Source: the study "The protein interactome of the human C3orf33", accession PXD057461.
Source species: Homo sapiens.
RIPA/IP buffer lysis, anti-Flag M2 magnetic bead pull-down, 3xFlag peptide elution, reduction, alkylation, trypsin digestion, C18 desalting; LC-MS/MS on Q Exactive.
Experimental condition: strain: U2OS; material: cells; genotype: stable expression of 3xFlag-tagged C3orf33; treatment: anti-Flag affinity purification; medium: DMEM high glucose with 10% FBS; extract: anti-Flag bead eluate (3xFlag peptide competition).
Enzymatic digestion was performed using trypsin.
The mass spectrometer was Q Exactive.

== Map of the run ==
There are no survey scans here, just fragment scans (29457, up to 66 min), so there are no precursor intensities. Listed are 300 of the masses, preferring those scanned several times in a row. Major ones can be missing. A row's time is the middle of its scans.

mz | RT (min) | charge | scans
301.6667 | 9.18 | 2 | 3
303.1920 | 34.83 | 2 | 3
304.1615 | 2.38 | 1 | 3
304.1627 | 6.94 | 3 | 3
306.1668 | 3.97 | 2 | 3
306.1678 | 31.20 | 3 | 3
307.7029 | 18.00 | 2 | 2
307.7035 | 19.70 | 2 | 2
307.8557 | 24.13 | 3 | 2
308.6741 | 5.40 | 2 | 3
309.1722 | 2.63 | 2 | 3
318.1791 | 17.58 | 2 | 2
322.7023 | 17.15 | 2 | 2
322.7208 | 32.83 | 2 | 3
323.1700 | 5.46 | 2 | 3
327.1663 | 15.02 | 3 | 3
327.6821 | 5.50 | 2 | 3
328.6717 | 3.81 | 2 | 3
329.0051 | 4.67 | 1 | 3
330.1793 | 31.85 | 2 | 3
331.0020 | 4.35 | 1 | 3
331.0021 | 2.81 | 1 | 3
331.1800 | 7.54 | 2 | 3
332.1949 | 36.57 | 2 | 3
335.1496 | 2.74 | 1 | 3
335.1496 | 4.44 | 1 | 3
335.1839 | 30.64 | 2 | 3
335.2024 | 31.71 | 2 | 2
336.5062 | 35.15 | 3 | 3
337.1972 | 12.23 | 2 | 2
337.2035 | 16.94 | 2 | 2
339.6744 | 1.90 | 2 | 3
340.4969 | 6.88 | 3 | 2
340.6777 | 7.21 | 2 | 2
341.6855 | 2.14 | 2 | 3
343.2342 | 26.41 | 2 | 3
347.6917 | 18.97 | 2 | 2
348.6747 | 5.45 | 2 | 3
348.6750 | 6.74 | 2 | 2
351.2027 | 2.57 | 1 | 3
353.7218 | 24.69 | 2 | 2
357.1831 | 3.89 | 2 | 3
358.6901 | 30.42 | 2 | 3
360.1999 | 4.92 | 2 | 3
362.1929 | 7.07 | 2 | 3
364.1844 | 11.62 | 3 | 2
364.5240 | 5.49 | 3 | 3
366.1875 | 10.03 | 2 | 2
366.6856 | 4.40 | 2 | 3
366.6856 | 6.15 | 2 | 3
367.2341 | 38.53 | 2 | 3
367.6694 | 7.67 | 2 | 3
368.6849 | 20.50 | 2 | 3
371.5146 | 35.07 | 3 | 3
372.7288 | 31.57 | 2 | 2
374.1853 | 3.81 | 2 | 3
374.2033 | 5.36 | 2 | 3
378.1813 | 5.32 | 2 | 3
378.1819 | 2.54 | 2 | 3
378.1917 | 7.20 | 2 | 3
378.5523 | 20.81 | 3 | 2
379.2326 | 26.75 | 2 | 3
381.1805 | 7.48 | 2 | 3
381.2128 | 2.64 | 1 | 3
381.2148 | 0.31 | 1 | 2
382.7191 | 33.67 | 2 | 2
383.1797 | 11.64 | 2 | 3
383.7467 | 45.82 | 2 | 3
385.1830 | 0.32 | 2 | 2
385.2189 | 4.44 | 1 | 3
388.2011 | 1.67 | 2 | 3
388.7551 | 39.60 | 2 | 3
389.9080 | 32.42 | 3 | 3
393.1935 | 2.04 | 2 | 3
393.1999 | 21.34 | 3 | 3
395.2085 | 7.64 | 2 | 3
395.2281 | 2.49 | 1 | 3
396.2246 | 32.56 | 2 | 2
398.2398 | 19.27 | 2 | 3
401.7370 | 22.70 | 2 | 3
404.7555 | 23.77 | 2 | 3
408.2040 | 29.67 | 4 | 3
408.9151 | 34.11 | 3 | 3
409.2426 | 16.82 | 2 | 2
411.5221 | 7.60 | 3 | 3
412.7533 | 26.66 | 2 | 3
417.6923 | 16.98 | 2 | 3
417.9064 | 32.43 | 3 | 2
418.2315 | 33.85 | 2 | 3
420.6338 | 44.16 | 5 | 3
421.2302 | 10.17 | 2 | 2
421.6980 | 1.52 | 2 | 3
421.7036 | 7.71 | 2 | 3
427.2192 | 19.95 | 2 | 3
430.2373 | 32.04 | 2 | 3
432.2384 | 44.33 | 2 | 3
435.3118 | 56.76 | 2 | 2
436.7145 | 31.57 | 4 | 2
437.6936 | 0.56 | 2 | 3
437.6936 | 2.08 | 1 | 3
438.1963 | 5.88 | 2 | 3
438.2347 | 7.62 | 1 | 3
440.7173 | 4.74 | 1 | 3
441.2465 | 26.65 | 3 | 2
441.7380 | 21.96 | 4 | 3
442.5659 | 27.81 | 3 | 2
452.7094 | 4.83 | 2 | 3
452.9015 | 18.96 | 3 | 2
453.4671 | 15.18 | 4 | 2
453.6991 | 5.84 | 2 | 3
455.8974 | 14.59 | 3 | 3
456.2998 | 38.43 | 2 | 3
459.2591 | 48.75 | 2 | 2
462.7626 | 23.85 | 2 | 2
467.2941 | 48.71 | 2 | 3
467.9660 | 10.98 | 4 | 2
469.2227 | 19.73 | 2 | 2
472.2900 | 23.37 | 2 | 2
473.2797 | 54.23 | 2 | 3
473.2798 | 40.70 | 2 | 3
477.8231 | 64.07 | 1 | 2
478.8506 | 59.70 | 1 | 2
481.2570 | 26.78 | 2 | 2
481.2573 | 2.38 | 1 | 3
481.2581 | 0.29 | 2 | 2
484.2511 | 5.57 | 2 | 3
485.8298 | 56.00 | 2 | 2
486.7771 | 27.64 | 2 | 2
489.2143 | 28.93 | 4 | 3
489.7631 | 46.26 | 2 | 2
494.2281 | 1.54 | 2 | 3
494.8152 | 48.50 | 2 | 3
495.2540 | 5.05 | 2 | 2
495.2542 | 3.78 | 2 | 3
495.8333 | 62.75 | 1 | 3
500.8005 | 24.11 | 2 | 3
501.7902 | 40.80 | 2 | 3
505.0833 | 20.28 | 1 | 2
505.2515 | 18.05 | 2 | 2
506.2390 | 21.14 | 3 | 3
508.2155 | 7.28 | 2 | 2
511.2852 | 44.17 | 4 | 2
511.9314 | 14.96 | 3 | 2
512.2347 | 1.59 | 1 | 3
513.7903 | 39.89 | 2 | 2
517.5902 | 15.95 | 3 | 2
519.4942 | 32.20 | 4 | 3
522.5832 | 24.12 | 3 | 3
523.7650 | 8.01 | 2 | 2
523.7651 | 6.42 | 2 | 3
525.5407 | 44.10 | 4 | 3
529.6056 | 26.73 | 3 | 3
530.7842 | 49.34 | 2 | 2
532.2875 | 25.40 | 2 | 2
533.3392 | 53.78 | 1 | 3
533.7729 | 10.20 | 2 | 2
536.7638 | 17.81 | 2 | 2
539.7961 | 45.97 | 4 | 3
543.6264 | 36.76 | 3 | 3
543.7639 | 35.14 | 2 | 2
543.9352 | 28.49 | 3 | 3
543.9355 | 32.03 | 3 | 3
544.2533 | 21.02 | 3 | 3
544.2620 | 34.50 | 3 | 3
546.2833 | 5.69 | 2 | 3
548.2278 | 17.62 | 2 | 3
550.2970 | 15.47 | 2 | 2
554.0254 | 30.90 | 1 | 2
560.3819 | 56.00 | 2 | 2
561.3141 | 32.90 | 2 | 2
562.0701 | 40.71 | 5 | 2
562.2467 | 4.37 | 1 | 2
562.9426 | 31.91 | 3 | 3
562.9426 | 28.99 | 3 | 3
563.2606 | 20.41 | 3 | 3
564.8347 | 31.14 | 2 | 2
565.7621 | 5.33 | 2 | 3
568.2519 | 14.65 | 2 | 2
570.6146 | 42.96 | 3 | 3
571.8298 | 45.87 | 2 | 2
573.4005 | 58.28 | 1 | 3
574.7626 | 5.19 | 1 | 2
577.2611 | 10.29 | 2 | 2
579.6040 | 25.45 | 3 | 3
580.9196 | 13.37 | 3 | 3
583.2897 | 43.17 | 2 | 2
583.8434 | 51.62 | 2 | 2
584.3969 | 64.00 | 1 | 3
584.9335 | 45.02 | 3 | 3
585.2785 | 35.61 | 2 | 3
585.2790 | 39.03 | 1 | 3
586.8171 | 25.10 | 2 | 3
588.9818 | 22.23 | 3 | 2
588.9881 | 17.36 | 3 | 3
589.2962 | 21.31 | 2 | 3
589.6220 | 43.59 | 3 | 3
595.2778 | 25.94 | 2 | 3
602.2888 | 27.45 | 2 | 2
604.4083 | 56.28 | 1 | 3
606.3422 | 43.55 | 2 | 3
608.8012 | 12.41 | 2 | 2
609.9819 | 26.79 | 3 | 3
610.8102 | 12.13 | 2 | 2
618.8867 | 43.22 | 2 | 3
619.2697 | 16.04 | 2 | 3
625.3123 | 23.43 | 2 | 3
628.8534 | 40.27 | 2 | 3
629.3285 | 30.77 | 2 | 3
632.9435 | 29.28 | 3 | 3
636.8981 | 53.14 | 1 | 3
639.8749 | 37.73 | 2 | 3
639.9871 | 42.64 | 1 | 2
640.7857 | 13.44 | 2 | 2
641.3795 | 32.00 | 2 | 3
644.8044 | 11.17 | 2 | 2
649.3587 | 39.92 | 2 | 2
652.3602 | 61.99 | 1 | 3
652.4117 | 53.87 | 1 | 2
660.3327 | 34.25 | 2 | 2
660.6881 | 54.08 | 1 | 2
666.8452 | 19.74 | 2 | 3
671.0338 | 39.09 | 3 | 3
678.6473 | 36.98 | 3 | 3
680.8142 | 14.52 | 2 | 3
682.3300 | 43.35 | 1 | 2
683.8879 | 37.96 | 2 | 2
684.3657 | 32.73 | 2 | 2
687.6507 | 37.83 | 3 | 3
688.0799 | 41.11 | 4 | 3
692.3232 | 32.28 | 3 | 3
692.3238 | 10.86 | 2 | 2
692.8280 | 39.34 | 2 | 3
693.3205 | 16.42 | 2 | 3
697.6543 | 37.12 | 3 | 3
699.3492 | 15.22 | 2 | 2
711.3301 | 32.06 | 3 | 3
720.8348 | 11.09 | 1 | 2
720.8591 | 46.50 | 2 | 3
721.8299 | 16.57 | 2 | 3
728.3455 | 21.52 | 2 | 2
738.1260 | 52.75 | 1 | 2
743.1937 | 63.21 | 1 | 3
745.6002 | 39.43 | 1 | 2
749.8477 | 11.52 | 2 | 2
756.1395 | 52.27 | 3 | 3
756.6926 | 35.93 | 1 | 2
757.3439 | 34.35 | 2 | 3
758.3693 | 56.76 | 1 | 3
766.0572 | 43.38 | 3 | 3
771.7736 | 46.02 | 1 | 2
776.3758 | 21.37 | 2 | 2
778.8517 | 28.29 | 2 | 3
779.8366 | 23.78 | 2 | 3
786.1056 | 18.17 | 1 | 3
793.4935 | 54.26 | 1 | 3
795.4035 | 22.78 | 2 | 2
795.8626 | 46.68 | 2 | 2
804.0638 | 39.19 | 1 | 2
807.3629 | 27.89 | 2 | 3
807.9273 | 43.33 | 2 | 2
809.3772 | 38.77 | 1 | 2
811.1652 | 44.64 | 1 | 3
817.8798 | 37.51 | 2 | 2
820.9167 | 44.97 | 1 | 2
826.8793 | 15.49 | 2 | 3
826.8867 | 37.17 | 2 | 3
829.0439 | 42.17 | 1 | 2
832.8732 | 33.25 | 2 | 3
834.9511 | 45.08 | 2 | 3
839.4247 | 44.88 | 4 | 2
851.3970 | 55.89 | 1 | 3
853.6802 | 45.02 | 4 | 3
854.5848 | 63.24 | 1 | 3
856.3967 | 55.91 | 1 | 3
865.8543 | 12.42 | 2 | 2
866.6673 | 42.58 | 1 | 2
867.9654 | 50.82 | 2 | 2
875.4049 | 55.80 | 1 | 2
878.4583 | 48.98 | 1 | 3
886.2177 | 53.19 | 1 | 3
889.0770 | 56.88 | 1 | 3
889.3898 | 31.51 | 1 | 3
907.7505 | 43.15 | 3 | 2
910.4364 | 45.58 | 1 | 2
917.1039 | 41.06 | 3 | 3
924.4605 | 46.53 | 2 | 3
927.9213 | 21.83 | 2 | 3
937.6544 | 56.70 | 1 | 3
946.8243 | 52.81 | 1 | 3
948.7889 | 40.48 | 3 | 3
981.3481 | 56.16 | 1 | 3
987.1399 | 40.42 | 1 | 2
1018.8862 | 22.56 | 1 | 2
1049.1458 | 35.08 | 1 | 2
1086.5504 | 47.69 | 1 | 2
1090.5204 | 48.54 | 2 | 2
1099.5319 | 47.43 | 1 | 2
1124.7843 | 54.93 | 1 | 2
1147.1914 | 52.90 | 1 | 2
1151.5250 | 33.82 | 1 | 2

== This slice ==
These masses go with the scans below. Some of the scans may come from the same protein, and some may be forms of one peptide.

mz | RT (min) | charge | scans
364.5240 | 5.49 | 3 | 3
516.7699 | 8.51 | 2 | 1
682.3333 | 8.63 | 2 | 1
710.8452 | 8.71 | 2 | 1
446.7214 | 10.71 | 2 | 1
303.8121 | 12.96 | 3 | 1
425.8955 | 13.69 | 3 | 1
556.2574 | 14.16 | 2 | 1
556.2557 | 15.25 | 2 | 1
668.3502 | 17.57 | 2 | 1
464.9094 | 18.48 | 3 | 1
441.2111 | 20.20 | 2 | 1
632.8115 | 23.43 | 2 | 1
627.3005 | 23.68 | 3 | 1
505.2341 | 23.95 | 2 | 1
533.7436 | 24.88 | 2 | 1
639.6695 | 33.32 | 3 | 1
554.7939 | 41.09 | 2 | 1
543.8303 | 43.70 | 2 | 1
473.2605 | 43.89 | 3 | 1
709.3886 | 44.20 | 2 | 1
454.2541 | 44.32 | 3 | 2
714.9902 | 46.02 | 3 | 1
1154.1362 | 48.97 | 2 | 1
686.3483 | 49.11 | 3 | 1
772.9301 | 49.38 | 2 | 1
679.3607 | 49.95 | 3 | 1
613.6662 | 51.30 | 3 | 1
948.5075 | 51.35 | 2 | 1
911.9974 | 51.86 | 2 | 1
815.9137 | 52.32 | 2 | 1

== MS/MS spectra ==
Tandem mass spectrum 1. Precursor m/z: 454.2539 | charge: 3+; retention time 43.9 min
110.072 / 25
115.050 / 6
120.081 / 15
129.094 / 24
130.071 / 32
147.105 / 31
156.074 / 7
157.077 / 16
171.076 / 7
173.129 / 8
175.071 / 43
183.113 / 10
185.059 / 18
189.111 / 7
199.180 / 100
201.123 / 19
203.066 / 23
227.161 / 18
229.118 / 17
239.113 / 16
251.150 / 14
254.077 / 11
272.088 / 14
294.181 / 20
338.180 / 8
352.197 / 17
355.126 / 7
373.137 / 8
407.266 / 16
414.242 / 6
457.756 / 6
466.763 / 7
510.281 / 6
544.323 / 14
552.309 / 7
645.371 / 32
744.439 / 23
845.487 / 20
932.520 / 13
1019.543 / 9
Plausible peptides:
  LLDSSTVTHLFK (98%)
Fragment matches: 110.072 [imm. H], 120.081 [imm. F], 173.129 [int(TV-CO)], 175.071 [int(SS)], 183.113 [int(TV-H2O)], 199.180 [a2], 201.123 [int(TV)], 203.066 [int(DS)], 229.118 [int(LD)], 239.113 [int(TH)], 251.150 [int(HL)], 294.181 [y2], 338.180 [int(VTH)], 352.197 [int(THL)], 407.266 [y3], 414.242 [y7-H2O(2+)], 457.756 [y8-H2O(2+)], 466.763 [y8(2+)], 510.281 [y9(2+)], 544.323 [y4], 645.371 [y5], 744.439 [y6], 845.487 [y7], 932.520 [y8], 1019.543 [y9]

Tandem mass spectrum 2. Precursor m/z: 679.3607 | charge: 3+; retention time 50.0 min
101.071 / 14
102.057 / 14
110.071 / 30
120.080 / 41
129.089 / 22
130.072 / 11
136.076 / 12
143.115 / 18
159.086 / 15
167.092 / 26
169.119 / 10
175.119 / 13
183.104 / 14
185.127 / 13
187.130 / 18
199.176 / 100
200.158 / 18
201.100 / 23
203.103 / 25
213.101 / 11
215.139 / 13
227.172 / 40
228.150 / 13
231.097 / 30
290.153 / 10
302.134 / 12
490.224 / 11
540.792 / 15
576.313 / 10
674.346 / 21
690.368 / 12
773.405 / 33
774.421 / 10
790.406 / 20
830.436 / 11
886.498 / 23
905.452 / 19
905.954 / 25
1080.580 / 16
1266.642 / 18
Plausible peptides:
  ILTEAEIDAH[Carbamidomethyl]LVALAERD (75%)
Fragment matches: 110.071 [imm. H], 227.172 [b2], 302.134 [int(TEA)], 490.224 [y4], 540.792 [y9(2+)], 576.313 [y10(2+)], 674.346 [y6], 690.368 [y12(2+)], 790.406 [y14(2+)], 886.498 [y8], 905.452 [y16(2+)], 905.954 [y16(2+) M+1], 1080.580 [y9], 1266.642 [y11]

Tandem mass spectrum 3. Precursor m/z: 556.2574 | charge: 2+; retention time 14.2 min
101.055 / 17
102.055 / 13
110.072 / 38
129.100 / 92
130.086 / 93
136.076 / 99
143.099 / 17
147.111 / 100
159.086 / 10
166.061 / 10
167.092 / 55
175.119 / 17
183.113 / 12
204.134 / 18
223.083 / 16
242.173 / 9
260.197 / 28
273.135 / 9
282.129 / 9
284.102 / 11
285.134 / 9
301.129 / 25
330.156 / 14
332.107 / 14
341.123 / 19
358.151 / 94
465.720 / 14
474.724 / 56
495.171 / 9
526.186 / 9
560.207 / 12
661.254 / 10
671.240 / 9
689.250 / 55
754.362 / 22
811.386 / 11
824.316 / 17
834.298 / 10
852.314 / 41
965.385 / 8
Plausible peptides:
  YH[Carbamidomethyl]SDEYIK (75%)
Fragment matches: 102.055 [imm. E], 110.072 [imm. H], 129.100 [y1-H2O], 130.086 [y1-NH3], 136.076 [imm. Y], 147.111 [y1], 260.197 [y2], 330.156 [a2], 332.107 [int(SDE)], 358.151 [b2], 465.720 [y7-H2O(2+)], 474.724 [y7(2+)], 495.171 [int(SDEY)], 526.186 [int(H[Carbamidomethyl]SDE)], 560.207 [b4], 661.254 [a5], 671.240 [b5-H2O], 689.250 [b5], 754.362 [y6], 824.316 [a6], 834.298 [b6-H2O], 852.314 [b6]

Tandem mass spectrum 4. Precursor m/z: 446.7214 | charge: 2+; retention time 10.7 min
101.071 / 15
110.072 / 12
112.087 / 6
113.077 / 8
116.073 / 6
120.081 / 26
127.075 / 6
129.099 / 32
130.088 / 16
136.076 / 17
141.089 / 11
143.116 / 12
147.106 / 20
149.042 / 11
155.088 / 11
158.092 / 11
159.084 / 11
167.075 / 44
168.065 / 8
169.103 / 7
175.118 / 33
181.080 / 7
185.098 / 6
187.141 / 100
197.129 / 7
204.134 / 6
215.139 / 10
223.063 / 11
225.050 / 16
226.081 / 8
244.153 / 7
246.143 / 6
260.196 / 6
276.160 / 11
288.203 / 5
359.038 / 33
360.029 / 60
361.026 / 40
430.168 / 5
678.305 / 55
Plausible peptides: not identified

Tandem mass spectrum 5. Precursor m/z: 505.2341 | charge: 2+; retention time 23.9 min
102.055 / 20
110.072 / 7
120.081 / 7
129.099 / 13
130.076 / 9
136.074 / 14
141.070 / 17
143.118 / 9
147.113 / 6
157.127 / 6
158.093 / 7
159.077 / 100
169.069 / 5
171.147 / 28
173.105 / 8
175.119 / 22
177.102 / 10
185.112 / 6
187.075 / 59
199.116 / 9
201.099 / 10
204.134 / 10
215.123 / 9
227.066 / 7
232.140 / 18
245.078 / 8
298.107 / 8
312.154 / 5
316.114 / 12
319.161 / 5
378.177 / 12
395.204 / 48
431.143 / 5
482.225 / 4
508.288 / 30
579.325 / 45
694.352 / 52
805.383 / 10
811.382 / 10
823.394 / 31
Plausible peptides:
  DAEDAIYGR (99%)
Fragment matches: 102.055 [imm. E], 136.074 [imm. Y], 158.093 [y1-NH3], 159.077 [a2], 175.119 [y1], 227.066 [int(ED-H2O)], 232.140 [y2], 245.078 [int(ED)], 298.107 [b3-H2O], 316.114 [b3], 378.177 [y3-NH3], 395.204 [y3], 431.143 [b4], 508.288 [y4], 579.325 [y5], 694.352 [y6], 805.383 [y7-H2O], 823.394 [y7]

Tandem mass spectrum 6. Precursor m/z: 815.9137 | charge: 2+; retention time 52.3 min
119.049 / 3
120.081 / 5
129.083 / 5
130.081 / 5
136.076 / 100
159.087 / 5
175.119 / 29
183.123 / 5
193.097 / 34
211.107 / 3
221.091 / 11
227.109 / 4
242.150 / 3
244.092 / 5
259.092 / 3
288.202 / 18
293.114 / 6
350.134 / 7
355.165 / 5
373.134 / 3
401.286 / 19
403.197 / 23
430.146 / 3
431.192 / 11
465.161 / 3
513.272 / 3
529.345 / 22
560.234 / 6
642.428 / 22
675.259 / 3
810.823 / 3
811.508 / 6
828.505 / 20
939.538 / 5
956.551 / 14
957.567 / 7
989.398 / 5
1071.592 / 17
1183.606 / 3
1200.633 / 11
Plausible peptides:
  [Gln->pyro-Glu]-QVGYEDQWLQLLR (99%)
Fragment matches: 136.076 [imm. Y], 175.119 [y1], 193.097 [b2-H2O], 211.107 [b2], 221.091 [int(GY)], 242.150 [int(LQ)], 244.092 [int(DQ)], 288.202 [y2], 293.114 [int(YE)], 350.134 [int(GYE)], 373.134 [int(EDQ)], 401.286 [y3], 403.197 [a4], 431.192 [b4], 465.161 [int(GYED)], 529.345 [y4], 560.234 [b5], 642.428 [y5], 675.259 [b6], 828.505 [y6], 939.538 [y7-NH3], 989.398 [b8], 1071.592 [y8], 1183.606 [y9-NH3], 1200.633 [y9]

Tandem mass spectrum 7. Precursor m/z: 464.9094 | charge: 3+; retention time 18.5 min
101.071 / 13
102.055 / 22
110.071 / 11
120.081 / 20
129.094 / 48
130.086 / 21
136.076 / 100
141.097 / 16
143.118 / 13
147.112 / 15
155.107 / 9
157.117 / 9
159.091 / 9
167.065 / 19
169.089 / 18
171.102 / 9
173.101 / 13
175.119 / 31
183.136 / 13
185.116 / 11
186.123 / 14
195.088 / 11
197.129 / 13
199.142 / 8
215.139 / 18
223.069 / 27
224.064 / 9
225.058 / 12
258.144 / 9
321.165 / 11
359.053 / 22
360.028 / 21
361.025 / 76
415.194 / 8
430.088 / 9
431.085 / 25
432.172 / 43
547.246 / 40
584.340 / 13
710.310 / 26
Plausible peptides:
  [Carbamidomethyl]-KVVAEVYDQER (50%)
  K[Carbamidomethyl]VVAEVYDQER (40%)
The site of the modification is ambiguous.
Fragment matches for the first candidate: 101.071 [imm. Q], 102.055 [imm. E], 136.076 [imm. Y], 175.119 [y1], 186.123 [b1], 415.194 [y3-NH3], 547.246 [y4], 584.340 [b5], 710.310 [y5]

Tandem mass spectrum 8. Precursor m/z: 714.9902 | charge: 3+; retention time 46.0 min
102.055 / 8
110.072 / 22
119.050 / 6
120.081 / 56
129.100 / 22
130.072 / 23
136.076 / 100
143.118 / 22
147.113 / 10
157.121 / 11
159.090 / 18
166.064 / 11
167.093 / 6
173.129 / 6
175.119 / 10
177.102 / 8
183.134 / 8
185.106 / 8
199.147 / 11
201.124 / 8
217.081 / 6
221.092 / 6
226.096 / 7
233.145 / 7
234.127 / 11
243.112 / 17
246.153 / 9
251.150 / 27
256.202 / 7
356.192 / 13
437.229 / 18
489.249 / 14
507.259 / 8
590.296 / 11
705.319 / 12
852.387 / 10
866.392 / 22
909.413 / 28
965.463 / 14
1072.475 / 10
Plausible peptides:
  IHWWENVYGFDM[Oxidation]TC[Carbamidomethyl]IR (90%)
Fragment matches: 102.055 [imm. E], 110.072 [imm. H], 120.081 [imm. F], 136.076 [imm. Y], 159.090 [imm. W], 175.119 [y1], 221.092 [int(YG)], 251.150 [b2], 437.229 [b3], 866.392 [b6], 965.463 [b7]

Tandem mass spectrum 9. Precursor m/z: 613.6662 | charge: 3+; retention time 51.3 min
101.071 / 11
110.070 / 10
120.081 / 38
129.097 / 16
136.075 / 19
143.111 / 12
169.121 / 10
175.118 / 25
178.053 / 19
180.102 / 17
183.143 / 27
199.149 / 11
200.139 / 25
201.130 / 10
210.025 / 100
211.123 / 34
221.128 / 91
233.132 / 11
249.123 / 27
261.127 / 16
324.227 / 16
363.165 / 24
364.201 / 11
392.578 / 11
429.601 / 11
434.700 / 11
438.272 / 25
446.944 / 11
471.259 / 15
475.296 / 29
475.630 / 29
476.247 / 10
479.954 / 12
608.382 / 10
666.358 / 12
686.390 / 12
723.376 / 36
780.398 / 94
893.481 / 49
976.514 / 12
Plausible peptides:
  TFNLPLLM[Oxidation]LGGGGYTIR (99%)
Fragment matches: 120.081 [imm. F], 136.075 [imm. Y], 175.118 [y1], 221.128 [a2], 233.132 [int(LM[Oxidation]-CO)], 249.123 [b2], 261.127 [int(LM[Oxidation])], 324.227 [int(LPL)], 363.165 [b3], 438.272 [int(NLPL)], 471.259 [int(PLLM[Oxidation])], 476.247 [b4], 666.358 [y6], 686.390 [b6], 723.376 [y7], 780.398 [y8], 893.481 [y9], 976.514 [y10-CH4SO]

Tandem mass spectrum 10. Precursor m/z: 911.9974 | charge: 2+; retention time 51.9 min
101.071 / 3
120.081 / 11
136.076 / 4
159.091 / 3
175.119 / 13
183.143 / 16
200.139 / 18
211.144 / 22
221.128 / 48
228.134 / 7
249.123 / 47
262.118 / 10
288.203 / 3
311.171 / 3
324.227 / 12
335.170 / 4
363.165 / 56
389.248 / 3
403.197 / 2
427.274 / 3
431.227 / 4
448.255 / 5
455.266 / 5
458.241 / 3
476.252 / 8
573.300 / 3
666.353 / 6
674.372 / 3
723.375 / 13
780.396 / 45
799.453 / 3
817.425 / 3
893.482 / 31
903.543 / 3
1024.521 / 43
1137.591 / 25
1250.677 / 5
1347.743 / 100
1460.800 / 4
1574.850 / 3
Relative to scan 9, the neutral mass is about 16.00 Da lighter. The peaks in common include that scan's b2, b3, b4, y1, y6, y7, y8 and y9.
Plausible peptides:
  TFNLPLLMLGGGGYTIR (99%)
Fragment matches: 120.081 [imm. F], 136.076 [imm. Y], 175.119 [y1], 200.139 [int(NL-CO)], 211.144 [int(LP)], 221.128 [a2], 228.134 [int(NL)], 249.123 [b2], 262.118 [int(FN)], 288.203 [y2], 324.227 [int(LPL)], 335.170 [a3], 363.165 [b3], 389.248 [y3], 448.255 [a4], 455.266 [int(PLLM)], 458.241 [b4-H2O], 476.252 [b4], 573.300 [b5], 666.353 [y6], 674.372 [y13(2+)], 723.375 [y7], 780.396 [y8], 893.482 [y9], 1024.521 [y10], 1137.591 [y11], 1250.677 [y12], 1347.743 [y13], 1460.800 [y14], 1574.850 [y15]

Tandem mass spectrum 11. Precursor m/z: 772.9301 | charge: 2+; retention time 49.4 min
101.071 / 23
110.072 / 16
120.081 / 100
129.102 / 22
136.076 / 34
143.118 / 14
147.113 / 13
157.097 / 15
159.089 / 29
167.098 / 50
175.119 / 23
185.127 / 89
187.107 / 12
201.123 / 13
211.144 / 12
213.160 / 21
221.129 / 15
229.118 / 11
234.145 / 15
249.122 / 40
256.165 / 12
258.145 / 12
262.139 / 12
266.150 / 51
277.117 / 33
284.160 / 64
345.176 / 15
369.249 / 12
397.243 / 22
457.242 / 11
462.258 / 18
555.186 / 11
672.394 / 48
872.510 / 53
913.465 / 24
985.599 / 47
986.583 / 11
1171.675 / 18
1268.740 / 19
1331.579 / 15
Plausible peptides:
  FEPSVIVTPLVESK (99%)
Fragment matches: 120.081 [imm. F], 129.102 [y1-H2O], 147.113 [y1], 234.145 [y2], 249.122 [a2], 266.150 [int(PSV-H2O)], 277.117 [b2], 284.160 [int(PSV)], 345.176 [y3-H2O], 397.243 [int(PSVI)], 462.258 [y4], 672.394 [y6], 872.510 [y8], 985.599 [y9], 1171.675 [y11], 1268.740 [y12]

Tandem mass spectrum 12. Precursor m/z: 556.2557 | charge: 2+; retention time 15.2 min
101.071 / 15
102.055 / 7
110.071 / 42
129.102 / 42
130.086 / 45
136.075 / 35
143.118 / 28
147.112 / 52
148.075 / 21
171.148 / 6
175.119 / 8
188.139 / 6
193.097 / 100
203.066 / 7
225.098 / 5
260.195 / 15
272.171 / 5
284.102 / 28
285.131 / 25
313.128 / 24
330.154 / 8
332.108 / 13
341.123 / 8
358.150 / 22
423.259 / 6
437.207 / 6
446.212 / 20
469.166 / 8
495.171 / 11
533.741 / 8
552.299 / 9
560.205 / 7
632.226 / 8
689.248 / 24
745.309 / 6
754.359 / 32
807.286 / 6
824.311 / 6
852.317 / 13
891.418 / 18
Plausible peptides:
  [Carbamidomethyl]-YHSDEYIK (85%)
Fragment matches: 102.055 [imm. E], 110.071 [imm. H], 129.102 [y1-H2O], 130.086 [y1-NH3], 136.075 [imm. Y], 147.112 [y1], 193.097 [a1], 203.066 [int(SD)], 225.098 [int(HS)], 260.195 [y2], 330.154 [a2], 332.108 [int(SDE)], 358.150 [b2], 423.259 [y3], 437.207 [y7-H2O(2+)], 446.212 [y7(2+)], 469.166 [int(HSDE)], 495.171 [int(SDEY)], 552.299 [y4], 560.205 [b4], 689.248 [b5], 754.359 [y6], 852.317 [b6], 891.418 [y7]

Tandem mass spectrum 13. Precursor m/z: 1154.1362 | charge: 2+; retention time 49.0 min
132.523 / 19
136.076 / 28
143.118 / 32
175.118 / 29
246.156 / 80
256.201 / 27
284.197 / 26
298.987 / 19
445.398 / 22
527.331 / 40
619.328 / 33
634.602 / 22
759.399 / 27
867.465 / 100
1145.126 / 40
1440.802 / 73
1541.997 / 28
Plausible peptides:
  [Carbamidomethyl]-LLSRPQDALEGVVLSPSLEAR (40%)
Fragment matches: 143.118 [a1], 175.118 [y1], 246.156 [y2], 256.201 [a2], 284.197 [b2], 527.331 [b4], 619.328 [b11(2+)], 759.399 [y7], 867.465 [b7], 1145.126 [p-H2O(2+)], 1440.802 [y14]

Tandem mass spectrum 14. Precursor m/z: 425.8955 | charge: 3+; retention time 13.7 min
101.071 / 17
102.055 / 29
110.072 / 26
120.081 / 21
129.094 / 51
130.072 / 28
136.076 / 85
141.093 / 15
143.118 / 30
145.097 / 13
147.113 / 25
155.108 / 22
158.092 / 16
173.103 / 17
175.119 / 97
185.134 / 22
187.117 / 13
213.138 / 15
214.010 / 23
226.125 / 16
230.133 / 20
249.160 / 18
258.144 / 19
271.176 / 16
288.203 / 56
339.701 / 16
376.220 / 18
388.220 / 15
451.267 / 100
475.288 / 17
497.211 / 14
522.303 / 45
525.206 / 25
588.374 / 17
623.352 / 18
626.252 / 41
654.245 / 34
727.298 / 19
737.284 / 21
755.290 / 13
Plausible peptides:
  [Carbamidomethyl]-GKDC[Carbamidomethyl]AVIVTQK (20%)
  GK[Carbamidomethyl]DC[Carbamidomethyl]AVIVTQK (10%)
  GKD[Carbamidomethyl]C[Carbamidomethyl]AVIVTQK (10%)
The site of the modification is ambiguous.
Fragment matches for the first candidate: 101.071 [imm. Q], 147.113 [y1], 258.144 [y2-NH3], 376.220 [y3], 475.288 [y4], 588.374 [y5]

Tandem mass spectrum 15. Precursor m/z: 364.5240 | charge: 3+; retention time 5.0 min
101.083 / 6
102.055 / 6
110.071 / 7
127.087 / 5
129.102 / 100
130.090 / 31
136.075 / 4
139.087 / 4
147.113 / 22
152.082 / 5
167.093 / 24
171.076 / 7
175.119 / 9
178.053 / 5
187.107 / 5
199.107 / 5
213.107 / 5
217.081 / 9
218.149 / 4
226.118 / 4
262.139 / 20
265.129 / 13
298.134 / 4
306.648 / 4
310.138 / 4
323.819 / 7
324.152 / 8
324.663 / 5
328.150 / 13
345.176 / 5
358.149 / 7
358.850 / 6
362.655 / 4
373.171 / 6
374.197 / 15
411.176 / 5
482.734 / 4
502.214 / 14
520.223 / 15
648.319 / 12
Plausible peptides:
  KTDVKEEDK (99%)
Fragment matches: 102.055 [imm. E], 129.102 [y1-H2O], 147.113 [y1], 262.139 [y2], 324.663 [y5(2+)], 328.150 [b3-NH3], 345.176 [b3], 358.850 [p-NH3(3+)], 373.171 [y3-H2O], 374.197 [y6(2+)], 502.214 [y4-H2O], 520.223 [y4], 648.319 [y5]

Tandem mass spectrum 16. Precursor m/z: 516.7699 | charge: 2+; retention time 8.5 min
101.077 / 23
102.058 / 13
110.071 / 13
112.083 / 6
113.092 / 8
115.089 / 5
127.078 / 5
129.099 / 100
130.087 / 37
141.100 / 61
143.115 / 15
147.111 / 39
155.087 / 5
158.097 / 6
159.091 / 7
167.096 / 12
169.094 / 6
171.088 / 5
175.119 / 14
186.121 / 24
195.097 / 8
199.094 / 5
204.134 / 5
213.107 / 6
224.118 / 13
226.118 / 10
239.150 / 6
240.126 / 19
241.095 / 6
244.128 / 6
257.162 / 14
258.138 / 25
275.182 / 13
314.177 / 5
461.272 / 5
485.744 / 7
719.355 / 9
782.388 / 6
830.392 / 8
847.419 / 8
Plausible peptides:
  [Carbamidomethyl]-KQEESVQK (70%)
  K[Carbamidomethyl]QEESVQK (20%)
The site of the modification is ambiguous.
Fragment matches for the first candidate: 130.087 [y1-NH3], 147.111 [y1], 186.121 [b1], 258.138 [y2-NH3], 314.177 [b2], 461.272 [y4], 719.355 [y6], 830.392 [y7-NH3], 847.419 [y7]

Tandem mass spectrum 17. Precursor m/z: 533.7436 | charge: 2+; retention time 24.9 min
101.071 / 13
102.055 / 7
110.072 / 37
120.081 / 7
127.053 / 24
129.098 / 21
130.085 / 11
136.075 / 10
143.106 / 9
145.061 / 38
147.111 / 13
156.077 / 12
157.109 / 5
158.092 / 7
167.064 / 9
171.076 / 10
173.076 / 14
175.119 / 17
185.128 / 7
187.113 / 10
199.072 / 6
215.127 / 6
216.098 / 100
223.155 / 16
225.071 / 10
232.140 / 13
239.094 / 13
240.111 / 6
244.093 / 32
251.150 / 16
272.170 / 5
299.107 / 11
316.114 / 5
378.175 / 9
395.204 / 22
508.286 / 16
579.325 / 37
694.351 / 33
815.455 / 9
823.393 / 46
Relative to scan 5, this peptide measures about 57.02 Da heavier. Recurring here: scan 5's y1, y2, y3, y4, y5, y6 and y7.
Plausible peptides:
  [Carbamidomethyl]-DAEDAIYGR (65%)
  D[Carbamidomethyl]AEDAIYGR (5%)
The site of the modification is ambiguous.
Fragment matches for the first candidate: 102.055 [imm. E], 136.075 [imm. Y], 145.061 [a1], 157.109 [y1-H2O], 158.092 [y1-NH3], 175.119 [y1], 185.128 [int(AI)], 216.098 [a2], 232.140 [y2], 244.093 [b2], 316.114 [int(AED)], 378.175 [y3-NH3], 395.204 [y3], 508.286 [y4], 579.325 [y5], 694.351 [y6], 823.393 [y7]

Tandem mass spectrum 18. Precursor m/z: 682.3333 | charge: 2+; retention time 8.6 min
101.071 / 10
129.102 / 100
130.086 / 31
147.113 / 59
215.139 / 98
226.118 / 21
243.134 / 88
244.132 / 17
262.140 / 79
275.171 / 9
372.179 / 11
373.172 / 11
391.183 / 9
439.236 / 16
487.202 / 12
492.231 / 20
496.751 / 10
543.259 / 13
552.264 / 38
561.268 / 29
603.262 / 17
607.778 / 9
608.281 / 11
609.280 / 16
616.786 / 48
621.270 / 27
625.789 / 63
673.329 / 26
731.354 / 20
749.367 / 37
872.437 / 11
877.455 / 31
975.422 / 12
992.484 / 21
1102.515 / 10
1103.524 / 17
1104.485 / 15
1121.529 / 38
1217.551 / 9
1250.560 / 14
Plausible peptides:
  IEEDKKETEDK (99%)
Fragment matches: 129.102 [y1-H2O], 130.086 [y1-NH3], 147.113 [y1], 215.139 [a2], 243.134 [b2], 244.132 [y2-H2O], 262.140 [y2], 372.179 [b3], 373.172 [y3-H2O], 391.183 [y3], 439.236 [y7(2+)], 487.202 [b4], 492.231 [y4], 496.751 [y8(2+)], 543.259 [b9-NH3(2+)], 552.264 [y9-H2O(2+)], 561.268 [y9(2+)], 603.262 [y5-H2O], 609.280 [b10(2+)], 616.786 [y10-H2O(2+)], 621.270 [y5], 625.789 [y10(2+)], 673.329 [p-H2O(2+)], 731.354 [y6-H2O], 749.367 [y6], 872.437 [b7], 877.455 [y7], 992.484 [y8], 1102.515 [b9], 1103.524 [y9-H2O], 1121.529 [y9], 1217.551 [b10], 1250.560 [y10]

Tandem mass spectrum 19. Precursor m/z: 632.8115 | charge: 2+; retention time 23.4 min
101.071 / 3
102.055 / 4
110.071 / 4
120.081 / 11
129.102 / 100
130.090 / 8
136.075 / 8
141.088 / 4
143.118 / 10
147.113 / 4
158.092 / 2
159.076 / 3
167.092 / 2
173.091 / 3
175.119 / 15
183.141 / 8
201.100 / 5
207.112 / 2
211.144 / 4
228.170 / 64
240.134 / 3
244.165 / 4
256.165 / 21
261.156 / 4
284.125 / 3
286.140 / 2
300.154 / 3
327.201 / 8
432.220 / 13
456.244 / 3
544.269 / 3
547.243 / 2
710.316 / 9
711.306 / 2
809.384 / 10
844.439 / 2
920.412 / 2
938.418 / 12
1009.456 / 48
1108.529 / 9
Plausible peptides:
  [Carbamidomethyl]-VVAEVYDQER (85%)
Fragment matches: 101.071 [imm. Q], 102.055 [imm. E], 129.102 [a1], 136.075 [imm. Y], 158.092 [y1-NH3], 175.119 [y1], 228.170 [a2], 256.165 [b2], 300.154 [int(VAE)], 327.201 [b3], 432.220 [y3], 456.244 [b4], 547.243 [y4], 710.316 [y5], 809.384 [y6], 920.412 [y7-H2O], 938.418 [y7], 1009.456 [y8], 1108.529 [y9]

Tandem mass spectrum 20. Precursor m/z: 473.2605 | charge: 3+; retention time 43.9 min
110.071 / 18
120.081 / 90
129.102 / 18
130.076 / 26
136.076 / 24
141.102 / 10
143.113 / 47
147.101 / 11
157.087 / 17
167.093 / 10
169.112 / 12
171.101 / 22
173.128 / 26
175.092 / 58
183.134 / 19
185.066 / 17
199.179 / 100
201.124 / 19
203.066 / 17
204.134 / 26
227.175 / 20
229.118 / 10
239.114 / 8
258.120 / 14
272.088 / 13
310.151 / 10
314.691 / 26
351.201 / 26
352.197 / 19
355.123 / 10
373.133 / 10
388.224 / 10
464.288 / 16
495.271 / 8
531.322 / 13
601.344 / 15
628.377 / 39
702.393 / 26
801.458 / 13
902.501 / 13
Plausible peptides: unknown

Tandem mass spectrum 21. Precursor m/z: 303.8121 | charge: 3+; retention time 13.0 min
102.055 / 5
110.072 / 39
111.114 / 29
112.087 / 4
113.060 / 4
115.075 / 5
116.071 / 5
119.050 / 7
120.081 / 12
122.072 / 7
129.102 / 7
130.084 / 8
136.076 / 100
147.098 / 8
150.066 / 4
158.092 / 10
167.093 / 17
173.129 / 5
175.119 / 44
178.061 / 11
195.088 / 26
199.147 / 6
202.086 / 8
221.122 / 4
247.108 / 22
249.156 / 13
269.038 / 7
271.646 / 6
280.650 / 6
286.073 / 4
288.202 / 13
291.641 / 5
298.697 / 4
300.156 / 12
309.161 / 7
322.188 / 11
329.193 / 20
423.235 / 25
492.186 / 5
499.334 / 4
Plausible peptides:
  EYGHTFR (99%)
Fragment matches: 102.055 [a1], 110.072 [imm. H], 112.087 [imm. R-NH3], 120.081 [imm. F], 136.076 [imm. Y], 158.092 [y1-NH3], 167.093 [int(GH-CO)], 175.119 [y1], 195.088 [int(GH)], 271.646 [y4-H2O(2+)], 280.650 [y4(2+)], 300.156 [y5-H2O(2+)], 309.161 [y5(2+)], 322.188 [y2], 423.235 [y3]

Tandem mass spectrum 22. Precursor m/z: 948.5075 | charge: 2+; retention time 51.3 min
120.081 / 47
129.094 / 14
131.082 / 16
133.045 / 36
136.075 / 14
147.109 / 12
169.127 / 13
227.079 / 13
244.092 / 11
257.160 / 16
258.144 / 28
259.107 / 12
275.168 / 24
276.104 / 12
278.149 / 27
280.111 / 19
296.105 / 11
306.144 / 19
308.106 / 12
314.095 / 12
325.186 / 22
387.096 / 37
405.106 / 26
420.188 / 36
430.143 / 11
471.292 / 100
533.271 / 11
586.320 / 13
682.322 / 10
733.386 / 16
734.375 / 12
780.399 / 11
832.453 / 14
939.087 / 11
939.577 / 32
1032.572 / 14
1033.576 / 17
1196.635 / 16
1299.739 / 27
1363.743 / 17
Plausible peptides:
  [Carbamidomethyl]-TFNLPLLM[Oxidation]LGGGGYTIR (40%)
Fragment matches: 120.081 [imm. F], 131.082 [a1], 136.075 [imm. Y], 278.149 [a2], 306.144 [b2], 325.186 [int(NLP)], 420.188 [b3], 533.271 [b4], 780.399 [y8], 1299.739 [y13-CH4SO], 1363.743 [y13]

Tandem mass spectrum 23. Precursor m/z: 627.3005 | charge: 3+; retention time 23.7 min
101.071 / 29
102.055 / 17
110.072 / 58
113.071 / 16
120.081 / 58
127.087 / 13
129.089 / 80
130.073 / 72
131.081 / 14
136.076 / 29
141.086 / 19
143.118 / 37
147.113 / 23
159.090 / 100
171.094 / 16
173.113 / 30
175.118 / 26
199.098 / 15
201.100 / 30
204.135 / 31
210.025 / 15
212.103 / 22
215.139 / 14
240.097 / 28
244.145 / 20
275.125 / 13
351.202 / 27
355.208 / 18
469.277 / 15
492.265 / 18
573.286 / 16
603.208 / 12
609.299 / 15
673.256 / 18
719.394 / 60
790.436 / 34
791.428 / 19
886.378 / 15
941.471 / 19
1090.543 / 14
Plausible peptides:
  QQTDM[Oxidation]AVNWAGGLHHAK (90%)
Fragment matches: 101.071 [a1], 110.072 [imm. H], 147.113 [y1], 159.090 [imm. W], 240.097 [b2-NH3], 355.208 [y3], 492.265 [y4], 603.208 [b5-NH3], 673.256 [b6-H2O], 719.394 [y7], 790.436 [y8], 886.378 [b8-H2O], 1090.543 [y10]

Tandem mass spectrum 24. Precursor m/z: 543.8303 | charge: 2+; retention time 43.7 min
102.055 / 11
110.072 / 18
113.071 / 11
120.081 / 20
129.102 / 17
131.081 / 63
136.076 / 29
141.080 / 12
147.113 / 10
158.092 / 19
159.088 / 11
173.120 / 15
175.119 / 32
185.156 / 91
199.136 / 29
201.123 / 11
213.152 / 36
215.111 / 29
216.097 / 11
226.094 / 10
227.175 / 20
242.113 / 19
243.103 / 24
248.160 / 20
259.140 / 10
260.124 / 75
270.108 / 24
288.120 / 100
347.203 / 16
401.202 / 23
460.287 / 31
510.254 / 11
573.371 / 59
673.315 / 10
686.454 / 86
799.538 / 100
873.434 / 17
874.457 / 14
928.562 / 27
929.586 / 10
Plausible peptides:
  TE[Carbamidomethyl]IIILATR (45%)
  [Carbamidomethyl]-TEIIILATR (30%)
The site of the modification is ambiguous.
Fragment matches for the first candidate: 158.092 [y1-NH3], 175.119 [y1], 227.175 [int(II)], 259.140 [y2-NH3], 260.124 [a2], 270.108 [b2-H2O], 288.120 [b2], 347.203 [y3], 401.202 [b3], 460.287 [y4], 573.371 [y5], 686.454 [y6], 799.538 [y7]

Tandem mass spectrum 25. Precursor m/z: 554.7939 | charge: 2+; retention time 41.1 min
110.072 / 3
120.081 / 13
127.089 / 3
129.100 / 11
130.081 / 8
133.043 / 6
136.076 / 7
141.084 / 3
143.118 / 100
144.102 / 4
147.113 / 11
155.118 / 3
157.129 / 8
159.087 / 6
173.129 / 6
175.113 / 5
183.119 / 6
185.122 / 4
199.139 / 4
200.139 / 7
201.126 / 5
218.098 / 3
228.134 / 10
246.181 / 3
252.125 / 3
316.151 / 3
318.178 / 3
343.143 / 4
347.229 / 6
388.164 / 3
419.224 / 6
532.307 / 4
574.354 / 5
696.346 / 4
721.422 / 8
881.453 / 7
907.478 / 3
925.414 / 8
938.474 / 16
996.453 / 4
Plausible peptides:
  [Carbamidomethyl]-LGC[Carbamidomethyl]FNLTVK (85%)
Fragment matches: 120.081 [imm. F], 133.043 [imm. C(cam)], 143.118 [a1], 147.113 [y1], 200.139 [a2], 228.134 [b2], 246.181 [y2], 347.229 [y3], 388.164 [b3], 574.354 [y5], 721.422 [y6], 881.453 [y7], 938.474 [y8]

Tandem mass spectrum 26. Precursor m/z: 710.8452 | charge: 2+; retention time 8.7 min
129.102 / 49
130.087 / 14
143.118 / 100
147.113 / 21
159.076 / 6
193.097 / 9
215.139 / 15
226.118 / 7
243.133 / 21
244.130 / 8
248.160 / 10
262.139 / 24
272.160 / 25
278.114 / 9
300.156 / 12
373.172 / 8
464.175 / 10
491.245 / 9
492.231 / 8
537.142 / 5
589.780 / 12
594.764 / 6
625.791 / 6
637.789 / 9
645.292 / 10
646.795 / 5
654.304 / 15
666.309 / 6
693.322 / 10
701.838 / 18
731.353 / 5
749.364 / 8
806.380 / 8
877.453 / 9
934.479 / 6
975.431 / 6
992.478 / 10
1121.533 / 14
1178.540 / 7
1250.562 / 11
Against scan 18, this peptide measures about 57.02 Da heavier. Recurring here: that scan's y2, y4, y6, y7, y8, y9, y10 and y10(2+). Shifted by that mass, divided by the ion's charge: scan 18's b2 to 300.156, b10(2+) to 637.789.
Plausible peptides:
  [Carbamidomethyl]-IEEDKKETEDK (75%)
  IEE[Carbamidomethyl]DKKETEDK (5%)
The site of the modification is ambiguous.
Fragment matches for the first candidate: 129.102 [y1-H2O], 130.087 [y1-NH3], 143.118 [a1], 147.113 [y1], 244.130 [y2-H2O], 262.139 [y2], 272.160 [a2], 300.156 [b2], 373.172 [y3-H2O], 492.231 [y4], 625.791 [y10(2+)], 637.789 [b10(2+)], 654.304 [b5-H2O], 701.838 [p-H2O(2+)], 731.353 [y6-H2O], 749.364 [y6], 877.453 [y7], 992.478 [y8], 1121.533 [y9], 1250.562 [y10]

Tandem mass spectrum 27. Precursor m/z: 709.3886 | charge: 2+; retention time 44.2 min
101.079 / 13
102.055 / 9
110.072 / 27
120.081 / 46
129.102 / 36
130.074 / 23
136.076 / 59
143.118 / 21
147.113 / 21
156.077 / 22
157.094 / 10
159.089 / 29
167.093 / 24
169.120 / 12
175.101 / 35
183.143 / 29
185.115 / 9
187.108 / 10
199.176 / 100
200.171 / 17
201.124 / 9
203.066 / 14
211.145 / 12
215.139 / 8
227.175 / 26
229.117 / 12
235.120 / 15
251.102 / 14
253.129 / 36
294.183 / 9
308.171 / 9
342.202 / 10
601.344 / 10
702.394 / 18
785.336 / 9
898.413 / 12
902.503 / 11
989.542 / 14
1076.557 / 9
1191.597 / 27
Against scan 1, the neutral mass is about 57.02 Da heavier. The peaks in common include scan 1's y2. Shifted by that mass: that scan's y4 to 601.344, y5 to 702.394, y7 to 902.503, y8 to 989.542.
Plausible peptides:
  LLDSSTVTH[Carbamidomethyl]LFK (75%)
Fragment matches: 110.072 [imm. H], 120.081 [imm. F], 129.102 [y1-H2O], 147.113 [y1], 227.175 [b2], 294.183 [y2], 342.202 [b3], 601.344 [y4], 702.394 [y5], 902.503 [y7], 989.542 [y8], 1191.597 [y10]

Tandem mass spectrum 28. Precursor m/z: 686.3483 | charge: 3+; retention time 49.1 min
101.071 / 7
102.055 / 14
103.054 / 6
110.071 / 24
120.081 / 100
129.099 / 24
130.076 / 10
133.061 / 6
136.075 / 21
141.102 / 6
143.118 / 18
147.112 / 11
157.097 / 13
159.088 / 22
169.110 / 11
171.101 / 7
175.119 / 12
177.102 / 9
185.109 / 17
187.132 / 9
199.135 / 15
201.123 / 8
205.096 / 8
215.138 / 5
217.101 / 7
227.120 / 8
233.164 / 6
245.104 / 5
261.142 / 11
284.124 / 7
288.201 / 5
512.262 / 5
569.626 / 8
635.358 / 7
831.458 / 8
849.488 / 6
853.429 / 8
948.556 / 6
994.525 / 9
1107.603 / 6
Plausible peptides:
  FGFPEGSVELYAE[Carbamidomethyl]KVATR (20%)
  FGFPEGSVELYAEK[Carbamidomethyl]VATR (15%)
The site of the modification is ambiguous.
Fragment matches for the first candidate: 102.055 [imm. E], 120.081 [imm. F], 136.075 [imm. Y], 175.119 [y1], 177.102 [a2], 205.096 [b2], 284.124 [int(PEG)], 831.458 [y7], 853.429 [y15(2+)], 994.525 [y8], 1107.603 [y9]

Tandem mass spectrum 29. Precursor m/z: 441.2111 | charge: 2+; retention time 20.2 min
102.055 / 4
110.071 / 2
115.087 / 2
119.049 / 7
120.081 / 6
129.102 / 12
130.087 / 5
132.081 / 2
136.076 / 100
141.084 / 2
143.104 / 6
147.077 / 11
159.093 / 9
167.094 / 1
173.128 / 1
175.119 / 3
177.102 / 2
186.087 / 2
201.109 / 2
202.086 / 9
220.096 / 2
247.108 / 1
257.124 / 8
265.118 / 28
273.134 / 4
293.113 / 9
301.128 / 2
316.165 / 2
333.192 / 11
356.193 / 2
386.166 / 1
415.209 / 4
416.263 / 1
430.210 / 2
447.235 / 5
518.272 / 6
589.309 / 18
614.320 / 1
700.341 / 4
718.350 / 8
Plausible peptides:
  YEAANWK (99%)
Fragment matches: 102.055 [imm. E], 129.102 [y1-H2O], 130.087 [y1-NH3], 136.076 [imm. Y], 159.093 [imm. W], 186.087 [int(AN)], 257.124 [int(AAN)], 265.118 [a2], 273.134 [int(NW-CO)], 293.113 [b2], 301.128 [int(NW)], 316.165 [y2-NH3], 333.192 [y2], 386.166 [int(EAAN)], 430.210 [y3-NH3], 447.235 [y3], 518.272 [y4], 589.309 [y5], 700.341 [y6-H2O], 718.350 [y6]

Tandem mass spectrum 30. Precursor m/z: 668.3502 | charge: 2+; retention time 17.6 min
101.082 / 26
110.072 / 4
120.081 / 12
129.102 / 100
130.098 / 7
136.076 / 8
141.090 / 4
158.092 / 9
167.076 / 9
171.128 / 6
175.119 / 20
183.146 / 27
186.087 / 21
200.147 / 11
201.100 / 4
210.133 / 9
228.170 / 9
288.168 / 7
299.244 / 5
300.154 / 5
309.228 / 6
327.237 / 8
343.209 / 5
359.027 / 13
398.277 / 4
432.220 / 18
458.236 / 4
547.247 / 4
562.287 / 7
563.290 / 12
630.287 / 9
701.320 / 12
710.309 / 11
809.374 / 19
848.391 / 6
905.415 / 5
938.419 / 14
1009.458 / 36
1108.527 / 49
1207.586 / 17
Relative to scan 19, the neutral mass is about 71.08 Da heavier. Recurring here: that scan's y1, y3, y4, y5, y6, y7, y8 and y9. Moved by the same mass: scan 19's b2 to 327.237 (b3 here), b3 to 398.277 (b4 here).
Plausible peptides:
  KVVAEVYDQER (99%)
Fragment matches: 136.076 [imm. Y], 158.092 [y1-NH3], 175.119 [y1], 228.170 [b2], 299.244 [a3], 300.154 [int(VAE)], 309.228 [b3-H2O], 327.237 [b3], 398.277 [b4], 432.220 [y3], 547.247 [y4], 710.309 [y5], 809.374 [y6], 938.419 [y7], 1009.458 [y8], 1108.527 [y9], 1207.586 [y10]

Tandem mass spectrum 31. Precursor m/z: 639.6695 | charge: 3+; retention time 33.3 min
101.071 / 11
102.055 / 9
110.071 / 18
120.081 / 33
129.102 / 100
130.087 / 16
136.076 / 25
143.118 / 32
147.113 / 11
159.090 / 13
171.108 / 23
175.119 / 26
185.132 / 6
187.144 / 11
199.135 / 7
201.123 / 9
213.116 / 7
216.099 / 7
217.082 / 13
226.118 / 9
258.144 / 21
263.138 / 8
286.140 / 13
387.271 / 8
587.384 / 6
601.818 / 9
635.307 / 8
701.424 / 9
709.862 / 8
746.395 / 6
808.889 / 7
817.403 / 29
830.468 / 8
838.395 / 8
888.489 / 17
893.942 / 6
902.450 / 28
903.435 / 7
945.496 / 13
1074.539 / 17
Plausible peptides:
  IGISETNKEDENSLLVR (99%)
Fragment matches: 102.055 [imm. E], 143.118 [a2], 175.119 [y1], 258.144 [int(GIS)], 387.271 [y3], 587.384 [y5], 601.818 [y10(2+)], 701.424 [y6], 808.889 [y14-NH3(2+)], 817.403 [y14(2+)], 830.468 [y7], 893.942 [y16-NH3(2+)], 902.450 [y16(2+)], 945.496 [y8], 1074.539 [y9]

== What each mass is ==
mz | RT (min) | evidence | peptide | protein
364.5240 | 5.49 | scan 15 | KTDVKEEDK | HDAC2
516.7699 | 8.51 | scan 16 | [Carbamidomethyl]-KQEESVQK (site uncertain) | ATAD3A (or a close relative)
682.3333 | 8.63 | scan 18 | IEEDKKETEDK | HDAC2
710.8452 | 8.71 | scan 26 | [Carbamidomethyl]-IEEDKKETEDK (uncertain) | HDAC2, if the peptide is right
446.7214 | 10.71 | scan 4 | unlabelled | -
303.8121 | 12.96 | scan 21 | EYGHTFR | PTCD3
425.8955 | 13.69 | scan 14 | [Carbamidomethyl]-GKDC[Carbamidomethyl]AVIVTQK (only a guess) | PSMA6, if the peptide is right
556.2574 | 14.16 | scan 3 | YH[Carbamidomethyl]SDEYIK (uncertain) | HDAC2, if the peptide is right
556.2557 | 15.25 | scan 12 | [Carbamidomethyl]-YHSDEYIK | HDAC2
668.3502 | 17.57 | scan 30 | KVVAEVYDQER | PUF60
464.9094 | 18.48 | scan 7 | [Carbamidomethyl]-KVVAEVYDQER (site uncertain) | PUF60
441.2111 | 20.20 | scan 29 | YEAANWK | PSMA6
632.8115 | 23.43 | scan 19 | [Carbamidomethyl]-VVAEVYDQER | PUF60
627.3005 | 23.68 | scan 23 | QQTDM[Oxidation]AVNWAGGLHHAK | HDAC2
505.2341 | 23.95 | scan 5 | DAEDAIYGR | SRSF9
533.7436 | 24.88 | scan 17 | [Carbamidomethyl]-DAEDAIYGR (uncertain) | SRSF9, if the peptide is right
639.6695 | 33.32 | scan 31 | IGISETNKEDENSLLVR | CASP8AP2
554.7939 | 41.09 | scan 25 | [Carbamidomethyl]-LGC[Carbamidomethyl]FNLTVK | HDAC2
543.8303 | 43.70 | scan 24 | TE[Carbamidomethyl]IIILATR (only a guess) | RPS3, if the peptide is right
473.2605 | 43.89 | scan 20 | unlabelled | -
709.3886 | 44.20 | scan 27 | LLDSSTVTH[Carbamidomethyl]LFK (uncertain) | PSMA6, if the peptide is right
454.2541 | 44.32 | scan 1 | LLDSSTVTHLFK | PSMA6
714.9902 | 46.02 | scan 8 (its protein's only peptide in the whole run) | IHWWENVYGFDM[Oxidation]TC[Carbamidomethyl]IR | PRMT8 (rests on one peptide)
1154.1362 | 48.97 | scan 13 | [Carbamidomethyl]-LLSRPQDALEGVVLSPSLEAR (only a guess) | ATAD3A, if the peptide is right
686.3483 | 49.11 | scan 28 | FGFPEGSVELYAE[Carbamidomethyl]KVATR (only a guess) | RPS3, if the peptide is right
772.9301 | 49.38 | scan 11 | FEPSVIVTPLVESK | CASP8AP2
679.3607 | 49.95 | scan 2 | ILTEAEIDAH[Carbamidomethyl]LVALAERD (uncertain) | PSMA6, if the peptide is right
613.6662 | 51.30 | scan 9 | TFNLPLLM[Oxidation]LGGGGYTIR | HDAC2
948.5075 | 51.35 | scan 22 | [Carbamidomethyl]-TFNLPLLM[Oxidation]LGGGGYTIR (only a guess) | HDAC2, if the peptide is right
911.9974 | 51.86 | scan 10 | TFNLPLLMLGGGGYTIR | HDAC2
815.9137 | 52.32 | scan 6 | [Gln->pyro-Glu]-QVGYEDQWLQLLR | PLOD3

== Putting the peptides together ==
- Scans 1 and 29: 2 peptides of Proteasome subunit alpha type-6 (PSMA6, P60900). These scans cover residues 60-71 and 96-102 of its 246 residues. Scans 2, 14 and 27 may belong here too.
- Scans 7, 19 and 30: 2 peptides of Poly(U)-binding-splicing factor PUF60 (PUF60, Q9UHX1). These scans cover residues 541-551 of its 559 residues.
- Scans 9, 10, 12, 15, 18, 23 and 25: 6 peptides of Histone deacetylase 2 (HDAC2, Q92769). These scans cover residues 68-75, 128-144, 272-280, 291-307 and 447-466 of its 488 residues. Scans 3, 22 and 26 may belong here too.
- Scans 11 and 31: 2 peptides of CASP8-associated protein 2 (CASP8AP2, Q9UKL3). These scans cover residues 646-662 and 786-799 of its 1982 residues.